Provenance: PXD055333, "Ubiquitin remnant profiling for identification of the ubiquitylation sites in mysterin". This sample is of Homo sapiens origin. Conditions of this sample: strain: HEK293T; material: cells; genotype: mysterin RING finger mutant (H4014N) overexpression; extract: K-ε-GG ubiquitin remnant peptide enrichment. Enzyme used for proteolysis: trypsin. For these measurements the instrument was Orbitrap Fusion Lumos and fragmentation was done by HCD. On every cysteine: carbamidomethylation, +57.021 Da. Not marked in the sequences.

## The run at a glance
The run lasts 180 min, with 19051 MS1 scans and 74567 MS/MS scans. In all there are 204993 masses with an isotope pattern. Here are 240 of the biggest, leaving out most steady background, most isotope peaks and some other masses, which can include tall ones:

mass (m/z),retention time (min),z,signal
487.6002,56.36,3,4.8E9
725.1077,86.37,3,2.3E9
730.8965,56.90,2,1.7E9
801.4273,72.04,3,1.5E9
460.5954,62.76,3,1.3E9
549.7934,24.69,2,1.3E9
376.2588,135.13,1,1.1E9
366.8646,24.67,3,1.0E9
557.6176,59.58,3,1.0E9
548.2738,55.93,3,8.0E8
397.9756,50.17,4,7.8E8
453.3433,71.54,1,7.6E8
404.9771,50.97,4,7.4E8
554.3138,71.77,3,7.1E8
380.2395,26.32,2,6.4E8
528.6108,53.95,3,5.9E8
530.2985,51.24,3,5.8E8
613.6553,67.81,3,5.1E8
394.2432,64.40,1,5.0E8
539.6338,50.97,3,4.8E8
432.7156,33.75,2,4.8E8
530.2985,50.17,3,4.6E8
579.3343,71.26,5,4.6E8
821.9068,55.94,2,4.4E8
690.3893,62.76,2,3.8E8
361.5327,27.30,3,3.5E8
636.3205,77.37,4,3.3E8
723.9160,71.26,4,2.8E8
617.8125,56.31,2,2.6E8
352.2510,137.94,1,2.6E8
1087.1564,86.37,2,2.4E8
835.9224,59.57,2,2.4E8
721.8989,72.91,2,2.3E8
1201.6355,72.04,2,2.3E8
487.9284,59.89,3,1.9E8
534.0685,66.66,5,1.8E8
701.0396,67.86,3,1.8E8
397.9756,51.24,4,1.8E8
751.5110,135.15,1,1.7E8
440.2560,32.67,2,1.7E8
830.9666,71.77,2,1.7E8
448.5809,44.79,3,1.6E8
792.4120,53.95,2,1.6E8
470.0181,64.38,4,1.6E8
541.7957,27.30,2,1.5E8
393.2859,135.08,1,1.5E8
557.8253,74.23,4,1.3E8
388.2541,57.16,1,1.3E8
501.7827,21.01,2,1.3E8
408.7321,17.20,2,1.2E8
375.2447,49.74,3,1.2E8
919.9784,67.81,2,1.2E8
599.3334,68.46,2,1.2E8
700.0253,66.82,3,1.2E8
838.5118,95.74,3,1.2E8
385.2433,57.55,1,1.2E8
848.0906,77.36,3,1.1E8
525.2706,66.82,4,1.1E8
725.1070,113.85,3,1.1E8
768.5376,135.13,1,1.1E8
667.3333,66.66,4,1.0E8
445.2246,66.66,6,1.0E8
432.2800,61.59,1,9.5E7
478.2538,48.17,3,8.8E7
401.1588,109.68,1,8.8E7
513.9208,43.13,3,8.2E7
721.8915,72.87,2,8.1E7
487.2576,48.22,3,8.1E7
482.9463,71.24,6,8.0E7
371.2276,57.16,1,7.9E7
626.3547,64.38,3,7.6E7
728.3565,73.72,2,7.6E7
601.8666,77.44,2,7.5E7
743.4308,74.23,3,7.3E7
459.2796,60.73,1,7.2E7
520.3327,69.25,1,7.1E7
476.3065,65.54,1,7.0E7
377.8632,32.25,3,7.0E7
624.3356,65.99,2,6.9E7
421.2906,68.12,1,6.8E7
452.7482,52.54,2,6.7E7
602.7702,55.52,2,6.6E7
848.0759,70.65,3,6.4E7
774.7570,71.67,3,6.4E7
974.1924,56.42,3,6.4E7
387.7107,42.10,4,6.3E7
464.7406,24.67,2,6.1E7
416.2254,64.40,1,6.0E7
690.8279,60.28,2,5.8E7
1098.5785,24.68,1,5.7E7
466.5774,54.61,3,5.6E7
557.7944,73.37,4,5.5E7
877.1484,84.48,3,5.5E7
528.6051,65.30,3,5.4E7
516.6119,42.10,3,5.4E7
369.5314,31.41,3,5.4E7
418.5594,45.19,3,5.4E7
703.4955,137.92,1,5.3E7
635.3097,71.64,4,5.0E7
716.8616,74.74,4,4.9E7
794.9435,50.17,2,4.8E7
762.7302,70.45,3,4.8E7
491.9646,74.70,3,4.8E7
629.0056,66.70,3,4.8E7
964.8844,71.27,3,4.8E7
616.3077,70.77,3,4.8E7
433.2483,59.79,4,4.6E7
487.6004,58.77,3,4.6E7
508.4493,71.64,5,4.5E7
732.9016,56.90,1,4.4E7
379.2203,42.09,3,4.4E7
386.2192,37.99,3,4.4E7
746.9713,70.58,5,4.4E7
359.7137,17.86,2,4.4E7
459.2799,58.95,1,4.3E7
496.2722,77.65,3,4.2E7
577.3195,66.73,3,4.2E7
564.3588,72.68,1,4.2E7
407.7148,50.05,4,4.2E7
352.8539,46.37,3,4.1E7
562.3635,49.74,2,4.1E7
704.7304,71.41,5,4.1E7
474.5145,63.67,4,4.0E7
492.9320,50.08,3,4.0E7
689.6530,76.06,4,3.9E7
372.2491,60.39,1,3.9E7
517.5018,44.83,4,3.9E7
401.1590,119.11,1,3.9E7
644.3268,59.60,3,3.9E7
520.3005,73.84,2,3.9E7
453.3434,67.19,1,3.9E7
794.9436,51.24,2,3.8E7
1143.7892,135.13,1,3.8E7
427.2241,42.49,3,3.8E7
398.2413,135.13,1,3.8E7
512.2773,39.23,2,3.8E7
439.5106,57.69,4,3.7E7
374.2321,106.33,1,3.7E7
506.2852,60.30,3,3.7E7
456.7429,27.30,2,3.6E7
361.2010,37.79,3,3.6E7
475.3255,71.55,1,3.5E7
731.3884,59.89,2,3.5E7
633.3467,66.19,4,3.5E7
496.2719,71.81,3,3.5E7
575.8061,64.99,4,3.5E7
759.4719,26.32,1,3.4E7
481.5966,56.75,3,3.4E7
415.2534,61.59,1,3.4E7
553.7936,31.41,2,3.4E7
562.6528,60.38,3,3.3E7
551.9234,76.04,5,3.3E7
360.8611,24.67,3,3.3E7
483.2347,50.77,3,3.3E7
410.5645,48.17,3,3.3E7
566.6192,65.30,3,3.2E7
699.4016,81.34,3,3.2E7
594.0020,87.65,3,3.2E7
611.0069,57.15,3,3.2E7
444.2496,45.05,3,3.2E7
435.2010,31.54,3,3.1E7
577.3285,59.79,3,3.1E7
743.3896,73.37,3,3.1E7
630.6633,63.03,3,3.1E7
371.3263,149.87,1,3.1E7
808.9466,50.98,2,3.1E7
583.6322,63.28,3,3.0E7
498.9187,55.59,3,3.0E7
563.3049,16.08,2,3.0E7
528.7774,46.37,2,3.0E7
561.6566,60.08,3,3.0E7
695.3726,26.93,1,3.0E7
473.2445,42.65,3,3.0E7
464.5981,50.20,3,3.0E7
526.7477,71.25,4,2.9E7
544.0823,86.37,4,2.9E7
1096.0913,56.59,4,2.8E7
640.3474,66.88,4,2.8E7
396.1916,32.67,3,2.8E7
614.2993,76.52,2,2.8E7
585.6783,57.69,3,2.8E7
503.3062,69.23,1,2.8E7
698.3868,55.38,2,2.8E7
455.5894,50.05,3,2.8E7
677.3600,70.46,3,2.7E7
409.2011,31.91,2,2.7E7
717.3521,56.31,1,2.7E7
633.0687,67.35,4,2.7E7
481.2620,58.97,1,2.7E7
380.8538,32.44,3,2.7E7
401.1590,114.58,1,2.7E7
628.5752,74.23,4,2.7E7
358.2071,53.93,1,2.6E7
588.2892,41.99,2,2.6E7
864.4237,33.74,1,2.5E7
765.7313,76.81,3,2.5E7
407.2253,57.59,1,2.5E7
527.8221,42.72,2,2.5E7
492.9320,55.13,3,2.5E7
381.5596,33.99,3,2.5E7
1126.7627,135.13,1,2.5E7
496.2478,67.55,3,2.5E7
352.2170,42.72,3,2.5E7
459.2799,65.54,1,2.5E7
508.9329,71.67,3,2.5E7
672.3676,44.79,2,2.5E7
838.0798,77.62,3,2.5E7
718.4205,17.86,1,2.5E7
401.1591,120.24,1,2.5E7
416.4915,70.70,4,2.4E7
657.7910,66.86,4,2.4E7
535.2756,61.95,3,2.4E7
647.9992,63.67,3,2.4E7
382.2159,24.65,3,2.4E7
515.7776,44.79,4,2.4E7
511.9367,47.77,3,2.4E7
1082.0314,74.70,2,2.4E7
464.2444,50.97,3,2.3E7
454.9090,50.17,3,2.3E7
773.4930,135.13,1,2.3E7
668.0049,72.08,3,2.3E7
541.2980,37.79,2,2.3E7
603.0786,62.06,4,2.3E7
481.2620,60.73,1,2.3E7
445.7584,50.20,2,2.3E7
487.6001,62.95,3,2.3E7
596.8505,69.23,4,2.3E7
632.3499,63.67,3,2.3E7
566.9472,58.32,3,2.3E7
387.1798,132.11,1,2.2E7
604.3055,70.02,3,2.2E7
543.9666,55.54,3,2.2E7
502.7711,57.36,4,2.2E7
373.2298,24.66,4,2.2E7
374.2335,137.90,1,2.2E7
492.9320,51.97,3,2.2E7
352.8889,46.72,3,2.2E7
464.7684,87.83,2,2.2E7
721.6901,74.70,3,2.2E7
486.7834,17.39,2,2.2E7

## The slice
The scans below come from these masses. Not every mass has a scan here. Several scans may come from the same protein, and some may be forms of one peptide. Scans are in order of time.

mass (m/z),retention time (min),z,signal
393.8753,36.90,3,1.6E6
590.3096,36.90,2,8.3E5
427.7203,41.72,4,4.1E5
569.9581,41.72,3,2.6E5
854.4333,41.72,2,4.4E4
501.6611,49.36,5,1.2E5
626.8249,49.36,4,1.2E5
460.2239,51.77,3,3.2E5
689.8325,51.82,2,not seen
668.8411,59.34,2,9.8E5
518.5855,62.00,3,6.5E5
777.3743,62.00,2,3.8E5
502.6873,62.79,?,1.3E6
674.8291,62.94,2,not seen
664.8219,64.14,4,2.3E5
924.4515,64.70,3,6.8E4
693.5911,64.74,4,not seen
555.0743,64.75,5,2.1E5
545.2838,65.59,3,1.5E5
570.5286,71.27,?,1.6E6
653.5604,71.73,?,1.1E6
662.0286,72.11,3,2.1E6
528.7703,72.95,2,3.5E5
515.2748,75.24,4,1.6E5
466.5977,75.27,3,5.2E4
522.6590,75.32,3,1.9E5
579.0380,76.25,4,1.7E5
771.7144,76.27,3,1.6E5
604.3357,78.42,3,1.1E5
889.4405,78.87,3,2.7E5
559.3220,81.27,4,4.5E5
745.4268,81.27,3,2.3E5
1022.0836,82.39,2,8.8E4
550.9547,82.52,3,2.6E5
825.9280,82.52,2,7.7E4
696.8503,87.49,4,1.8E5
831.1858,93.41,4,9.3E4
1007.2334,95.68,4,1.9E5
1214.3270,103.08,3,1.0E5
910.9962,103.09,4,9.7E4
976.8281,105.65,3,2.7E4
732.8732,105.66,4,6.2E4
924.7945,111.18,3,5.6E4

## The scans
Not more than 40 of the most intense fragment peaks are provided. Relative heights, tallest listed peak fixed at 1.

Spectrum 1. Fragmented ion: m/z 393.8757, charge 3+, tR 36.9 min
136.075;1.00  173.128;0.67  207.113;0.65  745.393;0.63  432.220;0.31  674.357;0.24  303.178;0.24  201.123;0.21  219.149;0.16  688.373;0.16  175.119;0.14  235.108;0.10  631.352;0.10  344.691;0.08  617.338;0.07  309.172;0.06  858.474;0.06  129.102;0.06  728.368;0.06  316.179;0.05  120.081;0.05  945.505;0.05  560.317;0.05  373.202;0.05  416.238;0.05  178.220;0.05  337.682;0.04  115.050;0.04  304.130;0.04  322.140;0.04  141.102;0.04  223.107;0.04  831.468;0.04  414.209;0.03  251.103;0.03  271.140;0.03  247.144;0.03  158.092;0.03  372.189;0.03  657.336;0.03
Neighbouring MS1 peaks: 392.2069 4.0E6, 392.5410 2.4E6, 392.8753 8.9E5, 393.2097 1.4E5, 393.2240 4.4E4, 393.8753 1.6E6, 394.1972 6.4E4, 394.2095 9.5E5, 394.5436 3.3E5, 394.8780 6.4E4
Ions assigned:
| m/z | ion |
|---|---|
| 136.075 | imm(Y) |
| 173.128 | SL-CO internal |
| 207.113 | a2 |
| 745.393 | y5 |
| 432.220 | y3 |
| 674.357 | y4 |
| 303.178 | y2 |
| 201.123 | SL internal |
| 175.119 | y1 |
| 235.108 | b2 |
| 858.474 | y6 |
| 728.368 | y5-NH3 |
| 945.505 | y7 |
| 373.202 | y5++ |
| 337.682 | y4++ |
| 304.130 | b3-H2O |
| 322.140 | b3 |
| 223.107 | YS-CO internal |
| 414.209 | y3-H2O |
| 251.103 | YS internal |
| 158.092 | y1-NH3 |
| 372.189 | K(gg)E internal |
| 657.336 | y4-NH3 |
Peptide: AYSLAK(gg)EQR (very high, 99%)
From: E3 ubiquitin-protein ligase CHIP (STUB1, Q9UNE7)

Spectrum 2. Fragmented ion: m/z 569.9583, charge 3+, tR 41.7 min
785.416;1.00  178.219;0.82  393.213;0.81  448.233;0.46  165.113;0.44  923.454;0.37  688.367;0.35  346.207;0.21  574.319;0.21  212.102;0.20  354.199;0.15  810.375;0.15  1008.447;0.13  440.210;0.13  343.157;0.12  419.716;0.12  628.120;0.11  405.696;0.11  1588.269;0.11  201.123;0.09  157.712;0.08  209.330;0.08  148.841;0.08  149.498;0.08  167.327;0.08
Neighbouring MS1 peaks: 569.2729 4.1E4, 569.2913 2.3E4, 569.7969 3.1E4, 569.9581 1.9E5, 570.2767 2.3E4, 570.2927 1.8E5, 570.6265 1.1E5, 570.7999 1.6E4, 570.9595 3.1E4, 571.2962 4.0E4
Ions assigned:
| m/z | ion |
|---|---|
| 785.416 | y8 |
| 393.213 | y8++ |
| 923.454 | b8 |
| 688.367 | y7 |
| 346.207 | y4 |
| 574.319 | y6 |
| 212.102 | PN internal |
| 810.375 | b7 |
| 201.123 | y2-NH3 |
Peptide: GMHQK(gg)GGIPNVEGAAK (high, 90%)
From: Guanine nucleotide-binding protein-like 3 (GNL3, Q9BVP2)

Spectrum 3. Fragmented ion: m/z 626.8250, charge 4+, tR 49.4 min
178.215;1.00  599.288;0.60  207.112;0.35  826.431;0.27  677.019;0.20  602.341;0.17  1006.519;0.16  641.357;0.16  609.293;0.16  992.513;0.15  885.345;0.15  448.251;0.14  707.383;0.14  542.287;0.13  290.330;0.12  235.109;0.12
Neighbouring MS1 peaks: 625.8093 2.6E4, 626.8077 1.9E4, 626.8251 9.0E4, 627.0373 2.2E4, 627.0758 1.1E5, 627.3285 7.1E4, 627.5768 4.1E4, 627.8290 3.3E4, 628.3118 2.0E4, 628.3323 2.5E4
Ions assigned:
| m/z | ion |
|---|---|
| 207.112 | a2 |
| 826.431 | y6 |
| 677.019 | y18+++ |
| 602.341 | y4 |
| 1006.519 | y18-NH3++ |
| 641.357 | y11++ |
| 542.287 | y9++ |
| 235.109 | b2 |
Peptide: SFLQPHSSNPQVVSAVSHQGK(gg)R (high, 90%)
From: DNA polymerase eta (POLH, Q9Y253)

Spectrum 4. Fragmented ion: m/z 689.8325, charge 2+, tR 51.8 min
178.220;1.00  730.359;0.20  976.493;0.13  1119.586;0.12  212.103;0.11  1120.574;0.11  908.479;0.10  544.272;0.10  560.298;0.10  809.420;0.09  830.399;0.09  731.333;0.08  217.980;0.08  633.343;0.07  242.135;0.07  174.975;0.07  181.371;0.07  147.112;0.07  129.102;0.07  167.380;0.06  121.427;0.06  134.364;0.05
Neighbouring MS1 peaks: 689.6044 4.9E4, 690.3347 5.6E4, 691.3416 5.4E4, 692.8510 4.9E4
Ions assigned:
| m/z | ion |
|---|---|
| 730.359 | y6 |
| 976.493 | y8 |
| 544.272 | y5 |
| 147.112 | y1 |
| 129.102 | y1-H2O |
Peptide: CK(gg)FVWGPQDK (high, 90%)
From: Opioid growth factor receptor (OGFR, Q9NZT2)

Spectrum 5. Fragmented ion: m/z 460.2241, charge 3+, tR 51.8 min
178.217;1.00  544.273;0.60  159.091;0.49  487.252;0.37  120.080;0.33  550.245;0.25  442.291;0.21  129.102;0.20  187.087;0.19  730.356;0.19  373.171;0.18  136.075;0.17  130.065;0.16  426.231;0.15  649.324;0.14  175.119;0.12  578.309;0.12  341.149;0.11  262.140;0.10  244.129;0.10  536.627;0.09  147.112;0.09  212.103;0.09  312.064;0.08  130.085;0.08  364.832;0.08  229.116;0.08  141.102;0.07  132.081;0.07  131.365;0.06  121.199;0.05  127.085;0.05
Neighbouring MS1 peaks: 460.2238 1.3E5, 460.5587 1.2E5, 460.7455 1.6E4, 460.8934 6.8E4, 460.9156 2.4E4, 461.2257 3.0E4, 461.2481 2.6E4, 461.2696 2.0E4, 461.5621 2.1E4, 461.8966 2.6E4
Same neutral mass as scan 4, at another charge and at about the same time. Recurring here: that scan's y1, y5 and y6.
Ions assigned:
| m/z | ion |
|---|---|
| 544.273 | y5 |
| 159.091 | imm(W) |
| 487.252 | y4 |
| 120.080 | imm(F) |
| 550.245 | b3 |
| 129.102 | y1-H2O |
| 730.356 | y6 |
| 373.171 | y3-NH3 |
| 341.149 | PQD internal |
| 262.140 | y2 |
| 244.129 | y4++ |
| 147.112 | y1 |
| 130.085 | y1-NH3 |
Peptide: CK(gg)FVWGPQDK (very high, 99%)
From: Opioid growth factor receptor (OGFR, Q9NZT2)

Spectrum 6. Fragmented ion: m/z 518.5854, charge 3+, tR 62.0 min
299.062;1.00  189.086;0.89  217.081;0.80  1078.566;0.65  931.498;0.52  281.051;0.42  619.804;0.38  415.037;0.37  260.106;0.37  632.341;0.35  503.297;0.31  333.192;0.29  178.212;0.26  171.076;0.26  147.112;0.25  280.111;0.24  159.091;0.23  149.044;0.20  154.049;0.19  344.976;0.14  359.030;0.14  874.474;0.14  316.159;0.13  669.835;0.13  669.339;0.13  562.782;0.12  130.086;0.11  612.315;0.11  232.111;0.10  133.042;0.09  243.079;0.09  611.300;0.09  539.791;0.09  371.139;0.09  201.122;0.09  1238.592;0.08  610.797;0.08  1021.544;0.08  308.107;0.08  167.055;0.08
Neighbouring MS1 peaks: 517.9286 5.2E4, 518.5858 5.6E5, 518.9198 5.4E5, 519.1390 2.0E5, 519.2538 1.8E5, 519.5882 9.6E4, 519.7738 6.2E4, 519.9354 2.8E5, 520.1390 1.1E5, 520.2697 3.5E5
Ions assigned:
| m/z | ion |
|---|---|
| 189.086 | a2 |
| 217.081 | b2 |
| 1078.566 | y8 |
| 931.498 | y7 |
| 619.804 | y9++ |
| 260.106 | VC internal |
| 632.341 | y5 |
| 503.297 | y4 |
| 333.192 | y2 |
| 147.112 | y1 |
| 280.111 | CF-CO internal |
| 159.091 | imm(W) |
| 874.474 | y6 |
| 669.835 | y10++ isotope |
| 669.339 | y10++ |
| 130.086 | y1-NH3 |
| 232.111 | VC-CO internal |
| 133.042 | imm(C(cam)) |
| 611.300 | y9-NH3++ |
| 539.791 | y8++ |
| 1238.592 | y9 |
| 610.797 | y9-H2O++ |
| 308.107 | CF internal |
Peptide: SEVCFGK(gg)EGLWK (very high, 99%)
From: Guanine nucleotide-binding protein-like 3 (GNL3, Q9BVP2)

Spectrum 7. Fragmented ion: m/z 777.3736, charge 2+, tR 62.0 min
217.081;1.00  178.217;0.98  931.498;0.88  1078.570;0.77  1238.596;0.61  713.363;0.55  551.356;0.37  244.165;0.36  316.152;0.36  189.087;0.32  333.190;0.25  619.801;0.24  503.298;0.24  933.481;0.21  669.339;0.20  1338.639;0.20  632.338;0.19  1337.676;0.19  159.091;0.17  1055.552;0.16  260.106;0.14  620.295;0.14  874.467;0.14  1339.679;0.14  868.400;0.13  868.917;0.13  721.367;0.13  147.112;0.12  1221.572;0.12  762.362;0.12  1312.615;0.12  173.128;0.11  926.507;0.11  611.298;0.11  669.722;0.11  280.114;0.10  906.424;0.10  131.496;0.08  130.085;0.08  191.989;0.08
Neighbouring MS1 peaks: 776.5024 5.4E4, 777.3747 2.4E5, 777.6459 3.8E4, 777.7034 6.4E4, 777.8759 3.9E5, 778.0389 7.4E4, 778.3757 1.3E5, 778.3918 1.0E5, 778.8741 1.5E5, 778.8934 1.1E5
The same neutral mass as scan 6, in a different charge state and at about the same time. Shared peaks include that scan's y4, y5, y6, y7, y8, y9, y9++ and y10++.
Ions assigned:
| m/z | ion |
|---|---|
| 217.081 | b2 |
| 931.498 | y7 |
| 1078.570 | y8 |
| 1238.596 | y9 |
| 316.152 | b3 |
| 189.087 | a2 |
| 333.190 | y2 |
| 619.801 | y9++ |
| 503.298 | y4 |
| 669.339 | y10++ |
| 632.338 | y5 |
| 1337.676 | y10 |
| 159.091 | imm(W) |
| 260.106 | VC internal |
| 874.467 | y6 |
| 147.112 | y1 |
| 1221.572 | b10 |
| 611.298 | y9-NH3++ |
| 130.085 | y1-NH3 |
Peptide: SEVCFGK(gg)EGLWK (very high, 99%)
From: Guanine nucleotide-binding protein-like 3 (GNL3, Q9BVP2)

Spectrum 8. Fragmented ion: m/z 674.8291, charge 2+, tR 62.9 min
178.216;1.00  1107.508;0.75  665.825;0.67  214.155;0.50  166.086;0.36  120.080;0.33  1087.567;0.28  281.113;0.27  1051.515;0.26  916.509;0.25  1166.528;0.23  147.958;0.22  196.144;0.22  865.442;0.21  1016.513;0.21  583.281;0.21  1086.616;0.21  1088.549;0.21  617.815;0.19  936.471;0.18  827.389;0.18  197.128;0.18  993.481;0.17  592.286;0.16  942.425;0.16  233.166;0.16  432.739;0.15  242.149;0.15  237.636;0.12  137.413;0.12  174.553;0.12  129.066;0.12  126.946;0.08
Ions assigned: none made
Peptide: unidentified

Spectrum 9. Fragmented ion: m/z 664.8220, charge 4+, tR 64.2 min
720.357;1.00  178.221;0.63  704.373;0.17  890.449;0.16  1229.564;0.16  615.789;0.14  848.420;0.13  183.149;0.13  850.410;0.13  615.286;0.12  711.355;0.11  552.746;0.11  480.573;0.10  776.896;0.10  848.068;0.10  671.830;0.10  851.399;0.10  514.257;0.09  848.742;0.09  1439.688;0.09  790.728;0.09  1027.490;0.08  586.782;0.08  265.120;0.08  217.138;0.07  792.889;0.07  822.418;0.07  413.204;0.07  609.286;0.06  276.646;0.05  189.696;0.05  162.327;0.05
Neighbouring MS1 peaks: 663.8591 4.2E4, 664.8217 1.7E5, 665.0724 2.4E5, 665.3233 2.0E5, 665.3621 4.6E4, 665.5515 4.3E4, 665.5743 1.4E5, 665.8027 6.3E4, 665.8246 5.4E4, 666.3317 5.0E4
Ions assigned:
| m/z | ion |
|---|---|
| 720.357 | y12++ |
| 704.373 | y6 |
| 890.449 | y7 |
| 1229.564 | y10 |
| 615.789 | y10++ isotope |
| 615.286 | y10++ |
| 711.355 | y12-H2O++ |
| 552.746 | b8++ |
| 480.573 | y12+++ |
| 776.896 | y13++ |
| 848.068 | y20+++ |
| 671.830 | y11++ |
| 514.257 | y8++ |
| 1439.688 | y12 |
| 790.728 | y18+++ |
| 1027.490 | y8 |
| 413.204 | PISD internal |
| 609.286 | b9++ |
Peptide: NGDFHYK(gg)QIPISDHWSQNLSR (high, 90%)
From: Dual specificity protein phosphatase 9 (DUSP9, Q99956)

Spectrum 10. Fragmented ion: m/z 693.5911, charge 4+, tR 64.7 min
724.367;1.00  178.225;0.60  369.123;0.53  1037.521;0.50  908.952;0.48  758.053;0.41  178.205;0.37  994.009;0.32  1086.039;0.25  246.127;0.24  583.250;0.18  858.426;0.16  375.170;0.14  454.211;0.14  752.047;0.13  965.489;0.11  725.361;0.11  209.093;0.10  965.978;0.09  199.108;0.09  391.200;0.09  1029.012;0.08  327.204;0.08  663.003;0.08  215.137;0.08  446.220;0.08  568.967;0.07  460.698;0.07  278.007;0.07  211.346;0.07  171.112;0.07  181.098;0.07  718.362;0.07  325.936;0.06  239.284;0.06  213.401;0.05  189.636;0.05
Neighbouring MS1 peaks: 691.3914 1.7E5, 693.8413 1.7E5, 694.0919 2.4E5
Ions assigned:
| m/z | ion |
|---|---|
| 724.367 | y17+++ |
| 369.123 | b3-H2O |
| 1037.521 | y16++ |
| 908.952 | y13++ |
| 758.053 | y18+++ |
| 994.009 | y15++ |
| 1086.039 | y17++ |
| 583.250 | b5-H2O |
| 858.426 | y12++ |
| 375.170 | CIT internal |
| 965.489 | y14++ |
| 209.093 | b2-H2O |
| 199.108 | a2 |
| 1029.012 | y16-NH3++ |
| 663.003 | y15+++ |
| 215.137 | IT internal |
| 171.112 | GI internal |
Peptide: EPCITPSGITYDRK(gg)DIEEHLQR (high, 90%)
From: E3 ubiquitin-protein ligase CHIP (STUB1, Q9UNE7)

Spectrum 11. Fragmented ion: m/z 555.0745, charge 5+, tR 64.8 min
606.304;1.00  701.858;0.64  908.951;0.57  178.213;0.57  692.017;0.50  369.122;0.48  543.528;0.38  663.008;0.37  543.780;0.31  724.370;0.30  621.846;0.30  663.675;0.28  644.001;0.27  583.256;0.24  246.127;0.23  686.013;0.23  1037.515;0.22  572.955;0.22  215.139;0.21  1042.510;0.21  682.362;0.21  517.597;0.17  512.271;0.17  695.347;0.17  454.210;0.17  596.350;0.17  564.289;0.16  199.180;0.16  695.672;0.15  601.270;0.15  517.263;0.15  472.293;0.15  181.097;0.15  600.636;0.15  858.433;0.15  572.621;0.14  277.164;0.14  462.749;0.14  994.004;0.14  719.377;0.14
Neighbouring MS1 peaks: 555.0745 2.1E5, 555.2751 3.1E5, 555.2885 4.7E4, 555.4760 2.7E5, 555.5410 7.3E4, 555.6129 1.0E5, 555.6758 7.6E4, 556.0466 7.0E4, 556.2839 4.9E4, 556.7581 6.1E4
The same neutral mass as scan 10, in a different charge state and at about the same time. The peaks in common include scan 10's y12++, y13++, y15++, y15+++, y16++ and y17+++.
Ions assigned:
| m/z | ion |
|---|---|
| 606.304 | y13+++ |
| 908.951 | y13++ |
| 692.017 | y16+++ |
| 369.122 | b3-H2O |
| 663.008 | y15+++ |
| 724.370 | y17+++ |
| 644.001 | y14+++ |
| 583.256 | b5-H2O |
| 1037.515 | y16++ |
| 572.955 | y12+++ isotope |
| 215.139 | IT internal |
| 682.362 | y5 |
| 601.270 | b5 |
| 858.433 | y12++ |
| 572.621 | y12+++ |
| 277.164 | y4++ |
| 462.749 | y7++ |
| 994.004 | y15++ |
| 719.377 | y10++ |
Peptide: EPCITPSGITYDRK(gg)DIEEHLQR (high, 90%)
From: E3 ubiquitin-protein ligase CHIP (STUB1, Q9UNE7)

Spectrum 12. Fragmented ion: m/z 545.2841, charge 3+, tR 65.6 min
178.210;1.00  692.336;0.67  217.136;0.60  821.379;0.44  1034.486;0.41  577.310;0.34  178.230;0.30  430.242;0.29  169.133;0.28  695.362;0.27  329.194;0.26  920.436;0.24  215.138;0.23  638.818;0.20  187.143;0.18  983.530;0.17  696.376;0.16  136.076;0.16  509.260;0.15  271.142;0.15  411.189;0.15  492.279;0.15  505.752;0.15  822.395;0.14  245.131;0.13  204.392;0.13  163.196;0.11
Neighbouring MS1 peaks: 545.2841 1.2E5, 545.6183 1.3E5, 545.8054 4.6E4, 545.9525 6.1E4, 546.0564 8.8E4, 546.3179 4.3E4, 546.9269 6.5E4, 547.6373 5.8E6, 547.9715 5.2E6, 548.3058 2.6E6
Ions assigned:
| m/z | ion |
|---|---|
| 692.336 | y6 |
| 217.136 | a2 |
| 821.379 | y7 |
| 1034.486 | y9 |
| 577.310 | y5 |
| 430.242 | y4 |
| 695.362 | y11++ |
| 329.194 | y3 |
| 920.436 | y8 |
| 638.818 | y10++ |
| 696.376 | b5-H2O |
| 411.189 | y7++ |
| 245.131 | b2 |
Peptide: IMLK(gg)NVEDFTGPR (very high, 99%)
From: Signal peptidase complex subunit 3 (SPCS3, P61009)

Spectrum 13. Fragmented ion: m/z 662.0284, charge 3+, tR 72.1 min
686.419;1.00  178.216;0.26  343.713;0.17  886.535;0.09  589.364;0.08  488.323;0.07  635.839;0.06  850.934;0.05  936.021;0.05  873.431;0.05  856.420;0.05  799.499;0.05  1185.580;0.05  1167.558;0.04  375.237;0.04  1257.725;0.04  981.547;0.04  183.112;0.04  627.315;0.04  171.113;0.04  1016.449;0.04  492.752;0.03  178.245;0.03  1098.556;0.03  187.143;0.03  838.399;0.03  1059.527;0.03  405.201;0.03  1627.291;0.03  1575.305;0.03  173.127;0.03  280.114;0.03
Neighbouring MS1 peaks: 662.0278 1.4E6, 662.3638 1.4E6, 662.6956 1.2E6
Ions assigned:
| m/z | ion |
|---|---|
| 686.419 | y6 |
| 343.713 | y6++ |
| 886.535 | y8 |
| 589.364 | y5 |
| 488.323 | y4 |
| 850.934 | y15++ |
| 856.420 | b9 |
| 799.499 | y7 |
| 1185.580 | b11 |
| 1167.558 | b11-H2O |
| 375.237 | y3 |
| 1257.725 | y10 |
| 171.113 | b2 |
| 1098.556 | b10 |
| 838.399 | b9-H2O |
Peptide: LGLGEGAEEK(gg)SIPTLISR (very high, 99%)
From: Regulator of chromosome condensation (RCC1, P18754)

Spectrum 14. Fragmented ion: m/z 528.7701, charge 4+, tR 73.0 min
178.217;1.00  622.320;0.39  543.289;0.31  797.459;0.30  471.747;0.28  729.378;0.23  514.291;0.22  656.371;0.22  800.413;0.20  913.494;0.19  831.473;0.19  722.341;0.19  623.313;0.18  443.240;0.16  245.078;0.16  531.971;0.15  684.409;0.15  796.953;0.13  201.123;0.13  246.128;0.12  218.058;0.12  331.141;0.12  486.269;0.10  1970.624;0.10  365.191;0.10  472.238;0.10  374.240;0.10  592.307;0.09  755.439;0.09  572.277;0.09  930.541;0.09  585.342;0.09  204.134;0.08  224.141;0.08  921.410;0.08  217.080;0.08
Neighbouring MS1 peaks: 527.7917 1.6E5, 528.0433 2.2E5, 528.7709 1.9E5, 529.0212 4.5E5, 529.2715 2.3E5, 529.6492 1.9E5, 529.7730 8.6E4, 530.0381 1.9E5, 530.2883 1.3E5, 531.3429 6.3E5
Ions assigned: none made
Peptide: unidentified

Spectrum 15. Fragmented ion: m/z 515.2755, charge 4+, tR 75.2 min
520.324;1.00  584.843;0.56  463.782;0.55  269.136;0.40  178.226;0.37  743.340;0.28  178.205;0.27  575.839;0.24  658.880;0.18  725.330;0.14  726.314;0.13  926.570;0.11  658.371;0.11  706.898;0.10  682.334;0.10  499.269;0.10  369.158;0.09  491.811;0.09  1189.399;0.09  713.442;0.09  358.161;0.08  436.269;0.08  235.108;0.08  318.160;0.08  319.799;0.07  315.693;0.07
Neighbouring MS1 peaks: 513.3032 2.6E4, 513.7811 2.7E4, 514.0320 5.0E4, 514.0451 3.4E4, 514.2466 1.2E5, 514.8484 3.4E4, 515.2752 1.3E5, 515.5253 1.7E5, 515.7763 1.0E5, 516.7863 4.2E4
Ions assigned:
| m/z | ion |
|---|---|
| 520.324 | y9++ |
| 584.843 | y10++ |
| 463.782 | y8++ |
| 743.340 | b6 |
| 575.839 | y10-H2O++ |
| 725.330 | b6-H2O |
| 726.314 | b6-NH3 |
| 926.570 | y8 |
| 658.371 | y11++ |
| 706.898 | y12-H2O++ |
| 499.269 | b4 |
| 369.158 | b3-NH3 |
| 713.442 | y6 |
| 358.161 | LED internal |
Peptide: QWALEDFEIGRPLGK(gg)GK (moderate, 70%) or QWALEDFEIGRPLGKGK(gg) (very low, 20%)
The fragments leave the site open.
From: Aurora kinase A (AURKA, O14965)

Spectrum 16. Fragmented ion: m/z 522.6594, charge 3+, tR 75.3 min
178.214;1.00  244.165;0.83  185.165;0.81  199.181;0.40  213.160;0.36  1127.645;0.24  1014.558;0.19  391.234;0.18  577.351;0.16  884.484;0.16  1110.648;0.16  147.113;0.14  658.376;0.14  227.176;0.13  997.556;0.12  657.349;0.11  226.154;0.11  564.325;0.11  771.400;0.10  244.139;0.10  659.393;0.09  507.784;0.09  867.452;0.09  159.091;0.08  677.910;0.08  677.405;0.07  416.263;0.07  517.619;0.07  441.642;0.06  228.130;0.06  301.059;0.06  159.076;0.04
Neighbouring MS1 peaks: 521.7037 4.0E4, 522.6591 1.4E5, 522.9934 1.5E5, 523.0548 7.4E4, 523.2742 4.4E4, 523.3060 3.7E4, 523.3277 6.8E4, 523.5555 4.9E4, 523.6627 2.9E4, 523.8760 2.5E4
Ions assigned:
| m/z | ion |
|---|---|
| 244.165 | y2 |
| 185.165 | a2 |
| 199.181 | LI-CO internal |
| 213.160 | b2 |
| 1127.645 | y9 |
| 1014.558 | y8 |
| 1110.648 | b9 |
| 147.113 | y1 |
| 658.376 | y6 |
| 227.176 | LI internal |
| 226.154 | y2-H2O |
| 564.325 | y9++ |
| 507.784 | y8++ |
| 677.910 | y11++ isotope |
| 677.405 | y11++ |
Peptide: LVLILNK(gg)SDLVPK (very high, 99%)
From: Guanine nucleotide-binding protein-like 3 (GNL3, Q9BVP2)

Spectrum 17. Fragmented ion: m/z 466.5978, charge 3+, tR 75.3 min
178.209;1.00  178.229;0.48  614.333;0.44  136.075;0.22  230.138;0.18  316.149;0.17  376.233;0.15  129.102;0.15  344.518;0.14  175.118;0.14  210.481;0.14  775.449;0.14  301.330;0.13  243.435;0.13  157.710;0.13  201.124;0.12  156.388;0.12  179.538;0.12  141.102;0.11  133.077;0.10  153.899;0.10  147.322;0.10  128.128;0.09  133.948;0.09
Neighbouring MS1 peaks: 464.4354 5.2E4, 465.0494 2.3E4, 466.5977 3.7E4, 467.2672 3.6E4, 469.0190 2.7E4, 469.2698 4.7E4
Ions assigned:
| m/z | ion |
|---|---|
| 614.333 | y4 |
| 136.075 | imm(Y) |
| 316.149 | b3 |
| 175.118 | y1 |
| 201.124 | b2 |
Peptide: LSDLLK(gg)YYLR (high, 90%)
From: Sorting nexin-6 (SNX6, Q9UNH7)

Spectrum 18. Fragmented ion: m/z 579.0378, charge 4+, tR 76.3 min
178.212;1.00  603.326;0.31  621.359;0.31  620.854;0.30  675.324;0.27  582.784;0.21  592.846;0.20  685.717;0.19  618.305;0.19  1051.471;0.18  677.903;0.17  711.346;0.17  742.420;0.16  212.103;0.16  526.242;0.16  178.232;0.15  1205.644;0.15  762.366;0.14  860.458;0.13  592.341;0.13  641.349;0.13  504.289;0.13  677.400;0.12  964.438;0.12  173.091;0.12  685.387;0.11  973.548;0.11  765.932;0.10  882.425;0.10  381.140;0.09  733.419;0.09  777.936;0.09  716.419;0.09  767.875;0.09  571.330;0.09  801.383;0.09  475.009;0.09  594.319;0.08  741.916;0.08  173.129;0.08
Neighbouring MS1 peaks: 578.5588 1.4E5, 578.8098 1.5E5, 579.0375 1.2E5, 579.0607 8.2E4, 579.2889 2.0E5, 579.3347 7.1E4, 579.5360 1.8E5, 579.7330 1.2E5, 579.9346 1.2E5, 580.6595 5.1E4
Ions assigned:
| m/z | ion |
|---|---|
| 675.324 | y10++ |
| 582.784 | y8++ |
| 618.305 | y9++ |
| 1051.471 | y7 |
| 526.242 | y7++ |
| 762.366 | b7-H2O |
| 641.349 | y4 |
| 504.289 | y3 |
| 964.438 | y6 |
| 173.091 | b2 |
| 882.425 | y14++ |
| 801.383 | y5 |
Peptide: TATYITELANALSYCHSK(gg)R (very high, 99%)
From: Aurora kinase A (AURKA, O14965)

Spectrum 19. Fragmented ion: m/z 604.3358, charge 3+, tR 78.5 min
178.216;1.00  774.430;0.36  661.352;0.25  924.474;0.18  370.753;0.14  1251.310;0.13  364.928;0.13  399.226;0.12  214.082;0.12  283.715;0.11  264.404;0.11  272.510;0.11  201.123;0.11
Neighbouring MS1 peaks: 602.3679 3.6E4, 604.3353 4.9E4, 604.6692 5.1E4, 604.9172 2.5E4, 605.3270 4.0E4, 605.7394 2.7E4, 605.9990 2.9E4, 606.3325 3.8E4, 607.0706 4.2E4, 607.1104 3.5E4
Ions assigned:
| m/z | ion |
|---|---|
| 774.430 | y8 |
| 661.352 | y7 |
| 924.474 | b7 |
| 201.123 | a2 |
Peptide: DIK(gg)PENLLLGSAGELK (low, 60%)
From: Aurora kinase A (AURKA, O14965), if the peptide is right

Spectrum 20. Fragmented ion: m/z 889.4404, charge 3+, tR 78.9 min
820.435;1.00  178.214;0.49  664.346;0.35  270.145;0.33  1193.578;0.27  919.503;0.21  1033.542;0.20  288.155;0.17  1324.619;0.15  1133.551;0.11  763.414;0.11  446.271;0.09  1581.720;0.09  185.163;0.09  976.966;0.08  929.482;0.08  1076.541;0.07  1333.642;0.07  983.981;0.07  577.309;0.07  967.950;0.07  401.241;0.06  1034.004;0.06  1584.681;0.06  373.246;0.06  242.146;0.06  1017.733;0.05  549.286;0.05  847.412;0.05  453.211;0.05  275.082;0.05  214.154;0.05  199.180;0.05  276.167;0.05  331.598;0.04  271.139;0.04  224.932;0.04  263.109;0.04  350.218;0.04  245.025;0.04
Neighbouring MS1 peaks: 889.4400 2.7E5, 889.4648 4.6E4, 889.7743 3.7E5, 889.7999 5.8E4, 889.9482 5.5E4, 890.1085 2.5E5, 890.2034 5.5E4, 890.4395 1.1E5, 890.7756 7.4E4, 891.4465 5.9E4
Ions assigned:
| m/z | ion |
|---|---|
| 820.435 | y8 |
| 664.346 | y6 |
| 270.145 | b3-H2O |
| 1193.578 | y11 |
| 919.503 | y9 |
| 1033.542 | y10 |
| 288.155 | b3 |
| 1324.619 | y12 |
| 1133.551 | y19++ |
| 763.414 | y7 |
| 446.271 | y4 |
| 1581.720 | y14 |
| 577.309 | y5 |
| 967.950 | y16-NH3++ |
| 401.241 | b4 |
| 373.246 | a4 |
| 275.082 | CN internal |
| 276.167 | y2 |
| 271.139 | NVG internal |
Peptide: SSIINSLK(gg)QEQMCNVGVSMGLTR (very high, 99%)
From: Guanine nucleotide-binding protein-like 3 (GNL3, Q9BVP2)

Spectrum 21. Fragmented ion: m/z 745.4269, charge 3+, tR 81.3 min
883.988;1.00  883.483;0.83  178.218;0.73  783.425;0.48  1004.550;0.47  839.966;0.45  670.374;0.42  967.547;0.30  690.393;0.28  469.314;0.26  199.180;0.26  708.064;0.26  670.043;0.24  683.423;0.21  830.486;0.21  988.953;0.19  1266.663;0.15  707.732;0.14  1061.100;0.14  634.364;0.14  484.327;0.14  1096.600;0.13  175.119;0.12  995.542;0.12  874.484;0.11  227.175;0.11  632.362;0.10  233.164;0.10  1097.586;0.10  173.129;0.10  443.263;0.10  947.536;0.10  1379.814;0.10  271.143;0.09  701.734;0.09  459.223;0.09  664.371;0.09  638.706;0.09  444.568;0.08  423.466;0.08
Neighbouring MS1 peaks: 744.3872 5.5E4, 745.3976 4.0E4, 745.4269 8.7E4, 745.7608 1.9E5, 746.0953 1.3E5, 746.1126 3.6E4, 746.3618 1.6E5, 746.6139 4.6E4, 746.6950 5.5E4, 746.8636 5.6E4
Ions assigned:
| m/z | ion |
|---|---|
| 883.988 | y16++ isotope |
| 883.483 | y16++ |
| 783.425 | y14++ |
| 1004.550 | y17++ |
| 839.966 | y15++ |
| 967.547 | y8 |
| 690.393 | y12++ |
| 469.314 | b3 |
| 199.180 | a2 |
| 708.064 | y18+++ isotope |
| 683.423 | y6 |
| 830.486 | y7 |
| 707.732 | y18+++ |
| 1061.100 | y18++ |
| 634.364 | b11++ |
| 484.327 | y4 |
| 1096.600 | y9 |
| 175.119 | y1 |
| 995.542 | y17-H2O++ |
| 874.484 | y16-H2O++ |
| 227.175 | b2 |
| 443.263 | LK(gg)S internal |
Peptide: ILK(gg)SLGELGLEHFQAPLVR (very high, 99%)
From: Opioid growth factor receptor (OGFR, Q9NZT2)

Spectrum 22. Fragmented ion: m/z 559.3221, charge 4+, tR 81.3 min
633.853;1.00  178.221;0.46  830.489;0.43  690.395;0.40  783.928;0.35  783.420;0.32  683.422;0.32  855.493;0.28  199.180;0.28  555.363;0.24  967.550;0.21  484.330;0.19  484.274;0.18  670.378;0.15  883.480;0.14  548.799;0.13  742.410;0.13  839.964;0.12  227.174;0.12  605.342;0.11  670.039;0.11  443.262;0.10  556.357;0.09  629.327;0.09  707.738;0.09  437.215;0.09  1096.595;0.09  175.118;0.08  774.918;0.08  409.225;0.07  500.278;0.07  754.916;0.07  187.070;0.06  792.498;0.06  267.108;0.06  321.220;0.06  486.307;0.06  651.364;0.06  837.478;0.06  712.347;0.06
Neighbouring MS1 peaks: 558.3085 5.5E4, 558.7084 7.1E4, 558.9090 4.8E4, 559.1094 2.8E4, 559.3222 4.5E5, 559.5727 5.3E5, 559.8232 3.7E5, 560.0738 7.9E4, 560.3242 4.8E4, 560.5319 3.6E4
Same neutral mass as scan 21, in a different charge state and at about the same time. Shared peaks include that scan's y7, y8, y9, y12++, y14++, y15++, y16++ and y18+++.
Ions assigned:
| m/z | ion |
|---|---|
| 633.853 | y11++ |
| 830.489 | y7 |
| 690.395 | y12++ |
| 783.928 | y14++ isotope |
| 783.420 | y14++ |
| 683.422 | y6 |
| 855.493 | b7 |
| 199.180 | a2 |
| 555.363 | y5 |
| 967.550 | y8 |
| 484.330 | y4 |
| 484.274 | y8++ |
| 670.378 | y17+++ isotope |
| 883.480 | y16++ |
| 548.799 | y9++ |
| 839.964 | y15++ |
| 227.174 | b2 |
| 605.342 | y10++ |
| 670.039 | y17+++ |
| 443.262 | LK(gg)S internal |
| 707.738 | y18+++ |
| 437.215 | GLEH internal |
| 1096.595 | y9 |
| 175.118 | y1 |
| 774.918 | y14-NH3++ |
| 754.916 | y13++ |
| 187.070 | GE internal |
| 267.108 | EH internal |
| 837.478 | b7-H2O |
Peptide: ILK(gg)SLGELGLEHFQAPLVR (very high, 99%)
From: Opioid growth factor receptor (OGFR, Q9NZT2)

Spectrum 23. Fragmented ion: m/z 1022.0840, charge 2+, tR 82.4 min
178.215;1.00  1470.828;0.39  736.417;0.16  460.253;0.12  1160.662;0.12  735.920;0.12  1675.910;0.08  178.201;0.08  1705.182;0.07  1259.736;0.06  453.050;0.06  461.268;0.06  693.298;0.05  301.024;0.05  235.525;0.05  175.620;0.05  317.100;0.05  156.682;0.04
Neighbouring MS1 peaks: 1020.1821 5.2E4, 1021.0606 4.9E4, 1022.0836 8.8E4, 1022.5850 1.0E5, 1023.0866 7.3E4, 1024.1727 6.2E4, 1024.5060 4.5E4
Ions assigned:
| m/z | ion |
|---|---|
| 1470.828 | y13 |
| 736.417 | y13++ isotope |
| 1160.662 | y10 |
| 735.920 | y13++ |
| 1259.736 | y11 |
| 461.268 | y4 |
Peptide: VGVIGFPNVGK(gg)SSIINSLK (low, 55%)
From: Guanine nucleotide-binding protein-like 3 (GNL3, Q9BVP2), if the peptide is right

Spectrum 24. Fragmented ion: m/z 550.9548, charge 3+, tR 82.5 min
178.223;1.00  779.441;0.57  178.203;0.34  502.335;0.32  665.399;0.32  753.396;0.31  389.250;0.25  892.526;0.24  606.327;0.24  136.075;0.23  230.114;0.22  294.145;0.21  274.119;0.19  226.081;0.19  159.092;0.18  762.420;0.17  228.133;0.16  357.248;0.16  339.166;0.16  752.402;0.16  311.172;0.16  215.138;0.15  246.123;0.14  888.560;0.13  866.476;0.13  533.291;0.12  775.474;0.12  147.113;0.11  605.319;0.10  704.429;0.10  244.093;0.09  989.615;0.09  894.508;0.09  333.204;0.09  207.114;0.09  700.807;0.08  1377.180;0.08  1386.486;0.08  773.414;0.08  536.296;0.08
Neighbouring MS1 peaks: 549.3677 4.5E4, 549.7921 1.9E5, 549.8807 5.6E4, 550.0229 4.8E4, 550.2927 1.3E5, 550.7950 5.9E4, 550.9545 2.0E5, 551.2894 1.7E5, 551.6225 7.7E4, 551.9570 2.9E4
Ions assigned:
| m/z | ion |
|---|---|
| 779.441 | y5 |
| 502.335 | y3 |
| 665.399 | y4 |
| 389.250 | y2 |
| 892.526 | y6 |
| 136.075 | imm(Y) |
| 226.081 | b2-H2O |
| 159.092 | imm(W) |
| 762.420 | y5-NH3 |
| 339.166 | b3-H2O |
| 752.402 | y11-H2O++ |
| 147.113 | y1 |
| 244.093 | b2 |
| 333.204 | y4++ |
Peptide: ENLESWLNYLK(gg)K (high, 95%)
From: Guanine nucleotide-binding protein-like 3 (GNL3, Q9BVP2)

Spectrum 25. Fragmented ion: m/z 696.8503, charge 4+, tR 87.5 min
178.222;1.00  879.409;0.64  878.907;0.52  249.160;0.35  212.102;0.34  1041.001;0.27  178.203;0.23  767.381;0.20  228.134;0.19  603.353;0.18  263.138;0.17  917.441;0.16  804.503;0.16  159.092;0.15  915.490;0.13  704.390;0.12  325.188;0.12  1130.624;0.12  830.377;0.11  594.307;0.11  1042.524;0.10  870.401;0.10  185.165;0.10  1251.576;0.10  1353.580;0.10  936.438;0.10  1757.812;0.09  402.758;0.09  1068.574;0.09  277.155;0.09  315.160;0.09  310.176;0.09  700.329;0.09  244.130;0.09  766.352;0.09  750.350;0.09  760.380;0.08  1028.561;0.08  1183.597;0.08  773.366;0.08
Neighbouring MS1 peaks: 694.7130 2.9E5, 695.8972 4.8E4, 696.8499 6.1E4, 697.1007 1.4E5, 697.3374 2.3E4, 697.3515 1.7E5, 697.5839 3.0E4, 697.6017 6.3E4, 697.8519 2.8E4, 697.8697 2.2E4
Ions assigned:
| m/z | ion |
|---|---|
| 879.409 | y13++ isotope |
| 878.907 | y13++ |
| 249.160 | a2 |
| 1041.001 | y16++ |
| 603.353 | b5 |
| 915.490 | b8 |
| 704.390 | b6 |
| 325.188 | PNL internal |
| 830.377 | y12++ |
| 594.307 | y4 |
| 870.401 | y13-NH3++ |
| 1251.576 | y9 |
| 277.155 | b2 |
| 310.176 | y2 |
| 766.352 | y6 |
| 1028.561 | b9 |
| 773.366 | y11++ |
Peptide: YILNVTPNLPNFFEK(gg)NGDFHYK (very high, 99%)
From: Dual specificity protein phosphatase 9 (DUSP9, Q99956)

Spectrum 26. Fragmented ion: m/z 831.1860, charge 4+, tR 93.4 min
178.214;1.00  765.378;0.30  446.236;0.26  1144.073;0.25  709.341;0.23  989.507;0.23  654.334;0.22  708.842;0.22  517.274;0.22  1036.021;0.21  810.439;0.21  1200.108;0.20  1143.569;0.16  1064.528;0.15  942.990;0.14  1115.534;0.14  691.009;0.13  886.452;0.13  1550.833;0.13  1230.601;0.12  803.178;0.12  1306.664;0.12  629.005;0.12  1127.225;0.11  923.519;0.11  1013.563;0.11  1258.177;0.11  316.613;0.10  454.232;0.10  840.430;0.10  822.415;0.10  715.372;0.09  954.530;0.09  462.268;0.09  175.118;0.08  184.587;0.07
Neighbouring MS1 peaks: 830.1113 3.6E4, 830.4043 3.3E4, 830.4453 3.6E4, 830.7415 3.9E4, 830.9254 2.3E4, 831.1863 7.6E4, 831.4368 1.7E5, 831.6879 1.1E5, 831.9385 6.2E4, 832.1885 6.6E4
Ions assigned:
| m/z | ion |
|---|---|
| 765.378 | y14++ |
| 446.236 | y4 |
| 1144.073 | y21++ isotope |
| 709.341 | y13++ isotope |
| 654.334 | y6 |
| 708.842 | y13++ |
| 517.274 | y5 |
| 1036.021 | y18++ |
| 810.439 | b7 |
| 1200.108 | y22++ |
| 1143.569 | y21++ |
| 942.990 | y16++ |
| 691.009 | y18+++ |
| 886.452 | y15++ |
| 1550.833 | b15 |
| 1230.601 | y11 |
| 629.005 | y16+++ |
| 923.519 | b8 |
| 454.232 | PENL internal |
| 840.430 | y8 |
| 822.415 | y8-H2O |
| 462.268 | b8++ |
| 175.118 | y1 |
Peptide: DIKPENLLLGSAGELK(gg)IADFGWSVHAPSSR (high, 90%)
From: Aurora kinase A (AURKA, O14965)

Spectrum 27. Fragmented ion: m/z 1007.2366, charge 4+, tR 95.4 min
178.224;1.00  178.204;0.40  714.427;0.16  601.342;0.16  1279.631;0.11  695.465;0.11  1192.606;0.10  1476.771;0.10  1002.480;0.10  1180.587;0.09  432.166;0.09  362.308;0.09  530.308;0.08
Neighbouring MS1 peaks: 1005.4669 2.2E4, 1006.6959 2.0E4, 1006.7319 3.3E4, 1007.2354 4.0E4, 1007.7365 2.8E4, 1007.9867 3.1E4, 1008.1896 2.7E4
Ions assigned:
| m/z | ion |
|---|---|
| 714.427 | y6 |
| 601.342 | y5 |
| 1279.631 | y11 |
| 1192.606 | y10 |
| 1002.480 | precursor-H2O++++ |
| 530.308 | y4 |
Peptide: ALELDGQSVK(gg)AHFFLGQCQLEMESYDEAIANLQR selected as M+1 (low, 60%)
From: E3 ubiquitin-protein ligase CHIP (STUB1, Q9UNE7), if the peptide is right

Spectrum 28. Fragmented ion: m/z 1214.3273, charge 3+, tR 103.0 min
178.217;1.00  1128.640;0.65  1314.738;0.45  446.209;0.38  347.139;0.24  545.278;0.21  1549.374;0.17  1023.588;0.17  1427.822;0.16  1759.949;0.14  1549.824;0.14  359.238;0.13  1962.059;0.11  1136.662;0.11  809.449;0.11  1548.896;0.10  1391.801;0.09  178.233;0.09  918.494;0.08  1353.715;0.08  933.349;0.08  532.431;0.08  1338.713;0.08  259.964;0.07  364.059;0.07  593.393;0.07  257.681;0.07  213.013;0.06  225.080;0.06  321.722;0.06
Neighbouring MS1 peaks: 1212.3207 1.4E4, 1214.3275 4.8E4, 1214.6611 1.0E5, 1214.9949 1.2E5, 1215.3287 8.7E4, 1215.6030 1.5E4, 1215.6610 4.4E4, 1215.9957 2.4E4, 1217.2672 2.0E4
Ions assigned:
| m/z | ion |
|---|---|
| 1128.640 | y11 |
| 1314.738 | y13 |
| 446.209 | b4 |
| 347.139 | b3 |
| 545.278 | b5 |
| 1427.822 | y14 |
| 1549.824 | b28++ |
| 359.238 | y3 |
| 1962.059 | b17-H2O |
| 809.449 | PLDK(gg)QI internal |
| 918.494 | y9 |
| 1353.715 | b11 |
Peptide: SMQVVPLDK(gg)QITIIDSPSFIVSPLNSSSALALR (high, 90%)
From: Guanine nucleotide-binding protein-like 3 (GNL3, Q9BVP2)

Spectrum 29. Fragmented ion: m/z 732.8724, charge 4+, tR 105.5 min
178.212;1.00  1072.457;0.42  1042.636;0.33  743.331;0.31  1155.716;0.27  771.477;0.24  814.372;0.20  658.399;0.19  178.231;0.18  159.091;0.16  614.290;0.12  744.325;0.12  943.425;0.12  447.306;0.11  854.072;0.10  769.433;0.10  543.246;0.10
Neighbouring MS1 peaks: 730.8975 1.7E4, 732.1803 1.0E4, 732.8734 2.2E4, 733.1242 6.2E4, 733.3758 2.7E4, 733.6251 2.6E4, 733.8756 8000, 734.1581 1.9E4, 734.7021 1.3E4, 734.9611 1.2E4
Ions assigned:
| m/z | ion |
|---|---|
| 1072.457 | b10 |
| 1042.636 | y8 |
| 743.331 | b7 |
| 1155.716 | y9 |
| 771.477 | y5 |
| 814.372 | b8 |
| 658.399 | y4 |
| 159.091 | imm(W) |
| 614.290 | b6 |
| 943.425 | b9 |
| 543.246 | b5 |
Peptide: RGEAEAEAEEWEAESVLGTLLQK(gg)LR (high, 90%)
From: Dual specificity protein phosphatase 9 (DUSP9, Q99956)

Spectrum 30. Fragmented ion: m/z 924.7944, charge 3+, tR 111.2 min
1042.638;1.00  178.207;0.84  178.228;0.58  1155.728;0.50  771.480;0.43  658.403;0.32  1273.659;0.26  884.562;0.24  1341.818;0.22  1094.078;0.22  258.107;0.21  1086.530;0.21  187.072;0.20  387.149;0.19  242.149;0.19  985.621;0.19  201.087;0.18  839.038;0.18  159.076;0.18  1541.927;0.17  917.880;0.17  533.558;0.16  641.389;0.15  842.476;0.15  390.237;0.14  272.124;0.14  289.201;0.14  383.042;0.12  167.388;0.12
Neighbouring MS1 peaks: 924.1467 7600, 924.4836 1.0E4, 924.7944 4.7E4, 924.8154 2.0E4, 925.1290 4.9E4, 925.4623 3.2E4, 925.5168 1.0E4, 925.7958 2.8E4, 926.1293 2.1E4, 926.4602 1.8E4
Compared with scan 29, this peptide measures about 156.10 Da lighter. The peaks in common include that scan's y4, y5, y8 and y9. Shifted by that mass: that scan's b5 to 387.149 (b4 here).
Ions assigned:
| m/z | ion |
|---|---|
| 1042.638 | y8 |
| 1155.728 | y9 |
| 771.480 | y5 |
| 658.403 | y4 |
| 884.562 | y6 |
| 1341.818 | y11 |
| 258.107 | b3 |
| 187.072 | b2 |
| 387.149 | b4 |
| 242.149 | LQ internal |
| 985.621 | y7 |
| 201.087 | EA internal |
| 159.076 | a2 |
| 1541.927 | y13 |
| 272.124 | AEA internal |
Peptide: GEAEAEAEEWEAESVLGTLLQK(gg)LR (high, 90%)
From: Dual specificity protein phosphatase 9 (DUSP9, Q99956)

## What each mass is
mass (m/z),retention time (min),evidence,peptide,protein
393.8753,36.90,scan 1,AYSLAK(gg)EQR,STUB1
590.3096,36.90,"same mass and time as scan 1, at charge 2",AYSLAK(gg)EQR,STUB1
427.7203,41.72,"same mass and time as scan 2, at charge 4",GMHQK(gg)GGIPNVEGAAK,GNL3
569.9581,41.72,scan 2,GMHQK(gg)GGIPNVEGAAK,GNL3
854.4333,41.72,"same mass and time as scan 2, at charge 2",GMHQK(gg)GGIPNVEGAAK,GNL3
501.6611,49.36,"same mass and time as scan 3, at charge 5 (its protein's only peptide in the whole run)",SFLQPHSSNPQVVSAVSHQGK(gg)R,POLH (rests on one peptide)
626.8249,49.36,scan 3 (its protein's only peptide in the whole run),SFLQPHSSNPQVVSAVSHQGK(gg)R,POLH (rests on one peptide)
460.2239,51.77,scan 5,CK(gg)FVWGPQDK,OGFR
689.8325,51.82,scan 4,CK(gg)FVWGPQDK,OGFR
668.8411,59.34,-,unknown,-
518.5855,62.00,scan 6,SEVCFGK(gg)EGLWK,GNL3
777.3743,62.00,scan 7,SEVCFGK(gg)EGLWK,GNL3
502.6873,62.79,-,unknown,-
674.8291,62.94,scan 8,unknown,-
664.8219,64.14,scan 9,NGDFHYK(gg)QIPISDHWSQNLSR,DUSP9
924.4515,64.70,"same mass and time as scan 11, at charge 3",EPCITPSGITYDRK(gg)DIEEHLQR,STUB1
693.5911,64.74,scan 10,EPCITPSGITYDRK(gg)DIEEHLQR,STUB1
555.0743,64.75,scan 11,EPCITPSGITYDRK(gg)DIEEHLQR,STUB1
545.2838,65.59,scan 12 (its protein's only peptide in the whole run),IMLK(gg)NVEDFTGPR,SPCS3 (rests on one peptide)
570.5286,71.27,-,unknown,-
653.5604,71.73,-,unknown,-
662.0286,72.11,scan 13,LGLGEGAEEK(gg)SIPTLISR,RCC1
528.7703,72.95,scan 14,unknown,-
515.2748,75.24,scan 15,QWALEDFEIGRPLGK(gg)GK (site uncertain),AURKA
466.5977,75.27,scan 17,LSDLLK(gg)YYLR,SNX6
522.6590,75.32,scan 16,LVLILNK(gg)SDLVPK,GNL3
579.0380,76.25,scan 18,TATYITELANALSYCHSK(gg)R,AURKA
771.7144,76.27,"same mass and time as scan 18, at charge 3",TATYITELANALSYCHSK(gg)R,AURKA
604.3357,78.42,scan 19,DIK(gg)PENLLLGSAGELK (uncertain),"AURKA, if the peptide is right"
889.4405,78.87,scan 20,SSIINSLK(gg)QEQMCNVGVSMGLTR,GNL3
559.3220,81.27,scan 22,ILK(gg)SLGELGLEHFQAPLVR,OGFR
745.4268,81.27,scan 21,ILK(gg)SLGELGLEHFQAPLVR,OGFR
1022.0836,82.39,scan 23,VGVIGFPNVGK(gg)SSIINSLK (uncertain),"GNL3, if the peptide is right"
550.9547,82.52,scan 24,ENLESWLNYLK(gg)K,GNL3
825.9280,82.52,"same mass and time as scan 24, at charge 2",ENLESWLNYLK(gg)K,GNL3
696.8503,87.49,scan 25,YILNVTPNLPNFFEK(gg)NGDFHYK,DUSP9
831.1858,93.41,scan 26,DIKPENLLLGSAGELK(gg)IADFGWSVHAPSSR,AURKA
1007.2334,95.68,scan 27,ALELDGQSVK(gg)AHFFLGQCQLEMESYDEAIANLQR selected as M+1 (uncertain),"STUB1, if the peptide is right"
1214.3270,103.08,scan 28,SMQVVPLDK(gg)QITIIDSPSFIVSPLNSSSALALR,GNL3
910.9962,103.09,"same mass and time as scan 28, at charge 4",SMQVVPLDK(gg)QITIIDSPSFIVSPLNSSSALALR,GNL3
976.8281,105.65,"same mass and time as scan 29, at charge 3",RGEAEAEAEEWEAESVLGTLLQK(gg)LR,DUSP9
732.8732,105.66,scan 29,RGEAEAEAEEWEAESVLGTLLQK(gg)LR,DUSP9
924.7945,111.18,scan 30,GEAEAEAEEWEAESVLGTLLQK(gg)LR,DUSP9

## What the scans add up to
- Scans 1, 10 and 11: 2 peptides of E3 ubiquitin-protein ligase CHIP (STUB1, Q9UNE7). These scans cover residues 120-128 and 242-263 of its 303 residues. Scan 27 may belong here too.
- Scans 2, 6, 7, 16, 20, 24 and 28: 6 peptides of Guanine nucleotide-binding protein-like 3 (GNL3, Q9BVP2). These scans cover residues 173-197, 231-242, 268-323 and 373-388 of its 549 residues. Scan 23 may belong here too.
- Scans 4, 5, 21 and 22: 2 peptides of Opioid growth factor receptor (OGFR, Q9NZT2). These scans cover residues 216-234 and 282-291 of its 677 residues.
- Scans 9, 25, 29 and 30: 4 peptides of Dual specificity protein phosphatase 9 (DUSP9, Q99956). These scans cover residues 90-114 and 232-267 of its 384 residues.
- Scans 15, 18 and 26: 3 peptides of Aurora kinase A (AURKA, O14965). These scans cover residues 127-143, 233-251 and 256-285 of its 403 residues. Scan 19 may belong here too.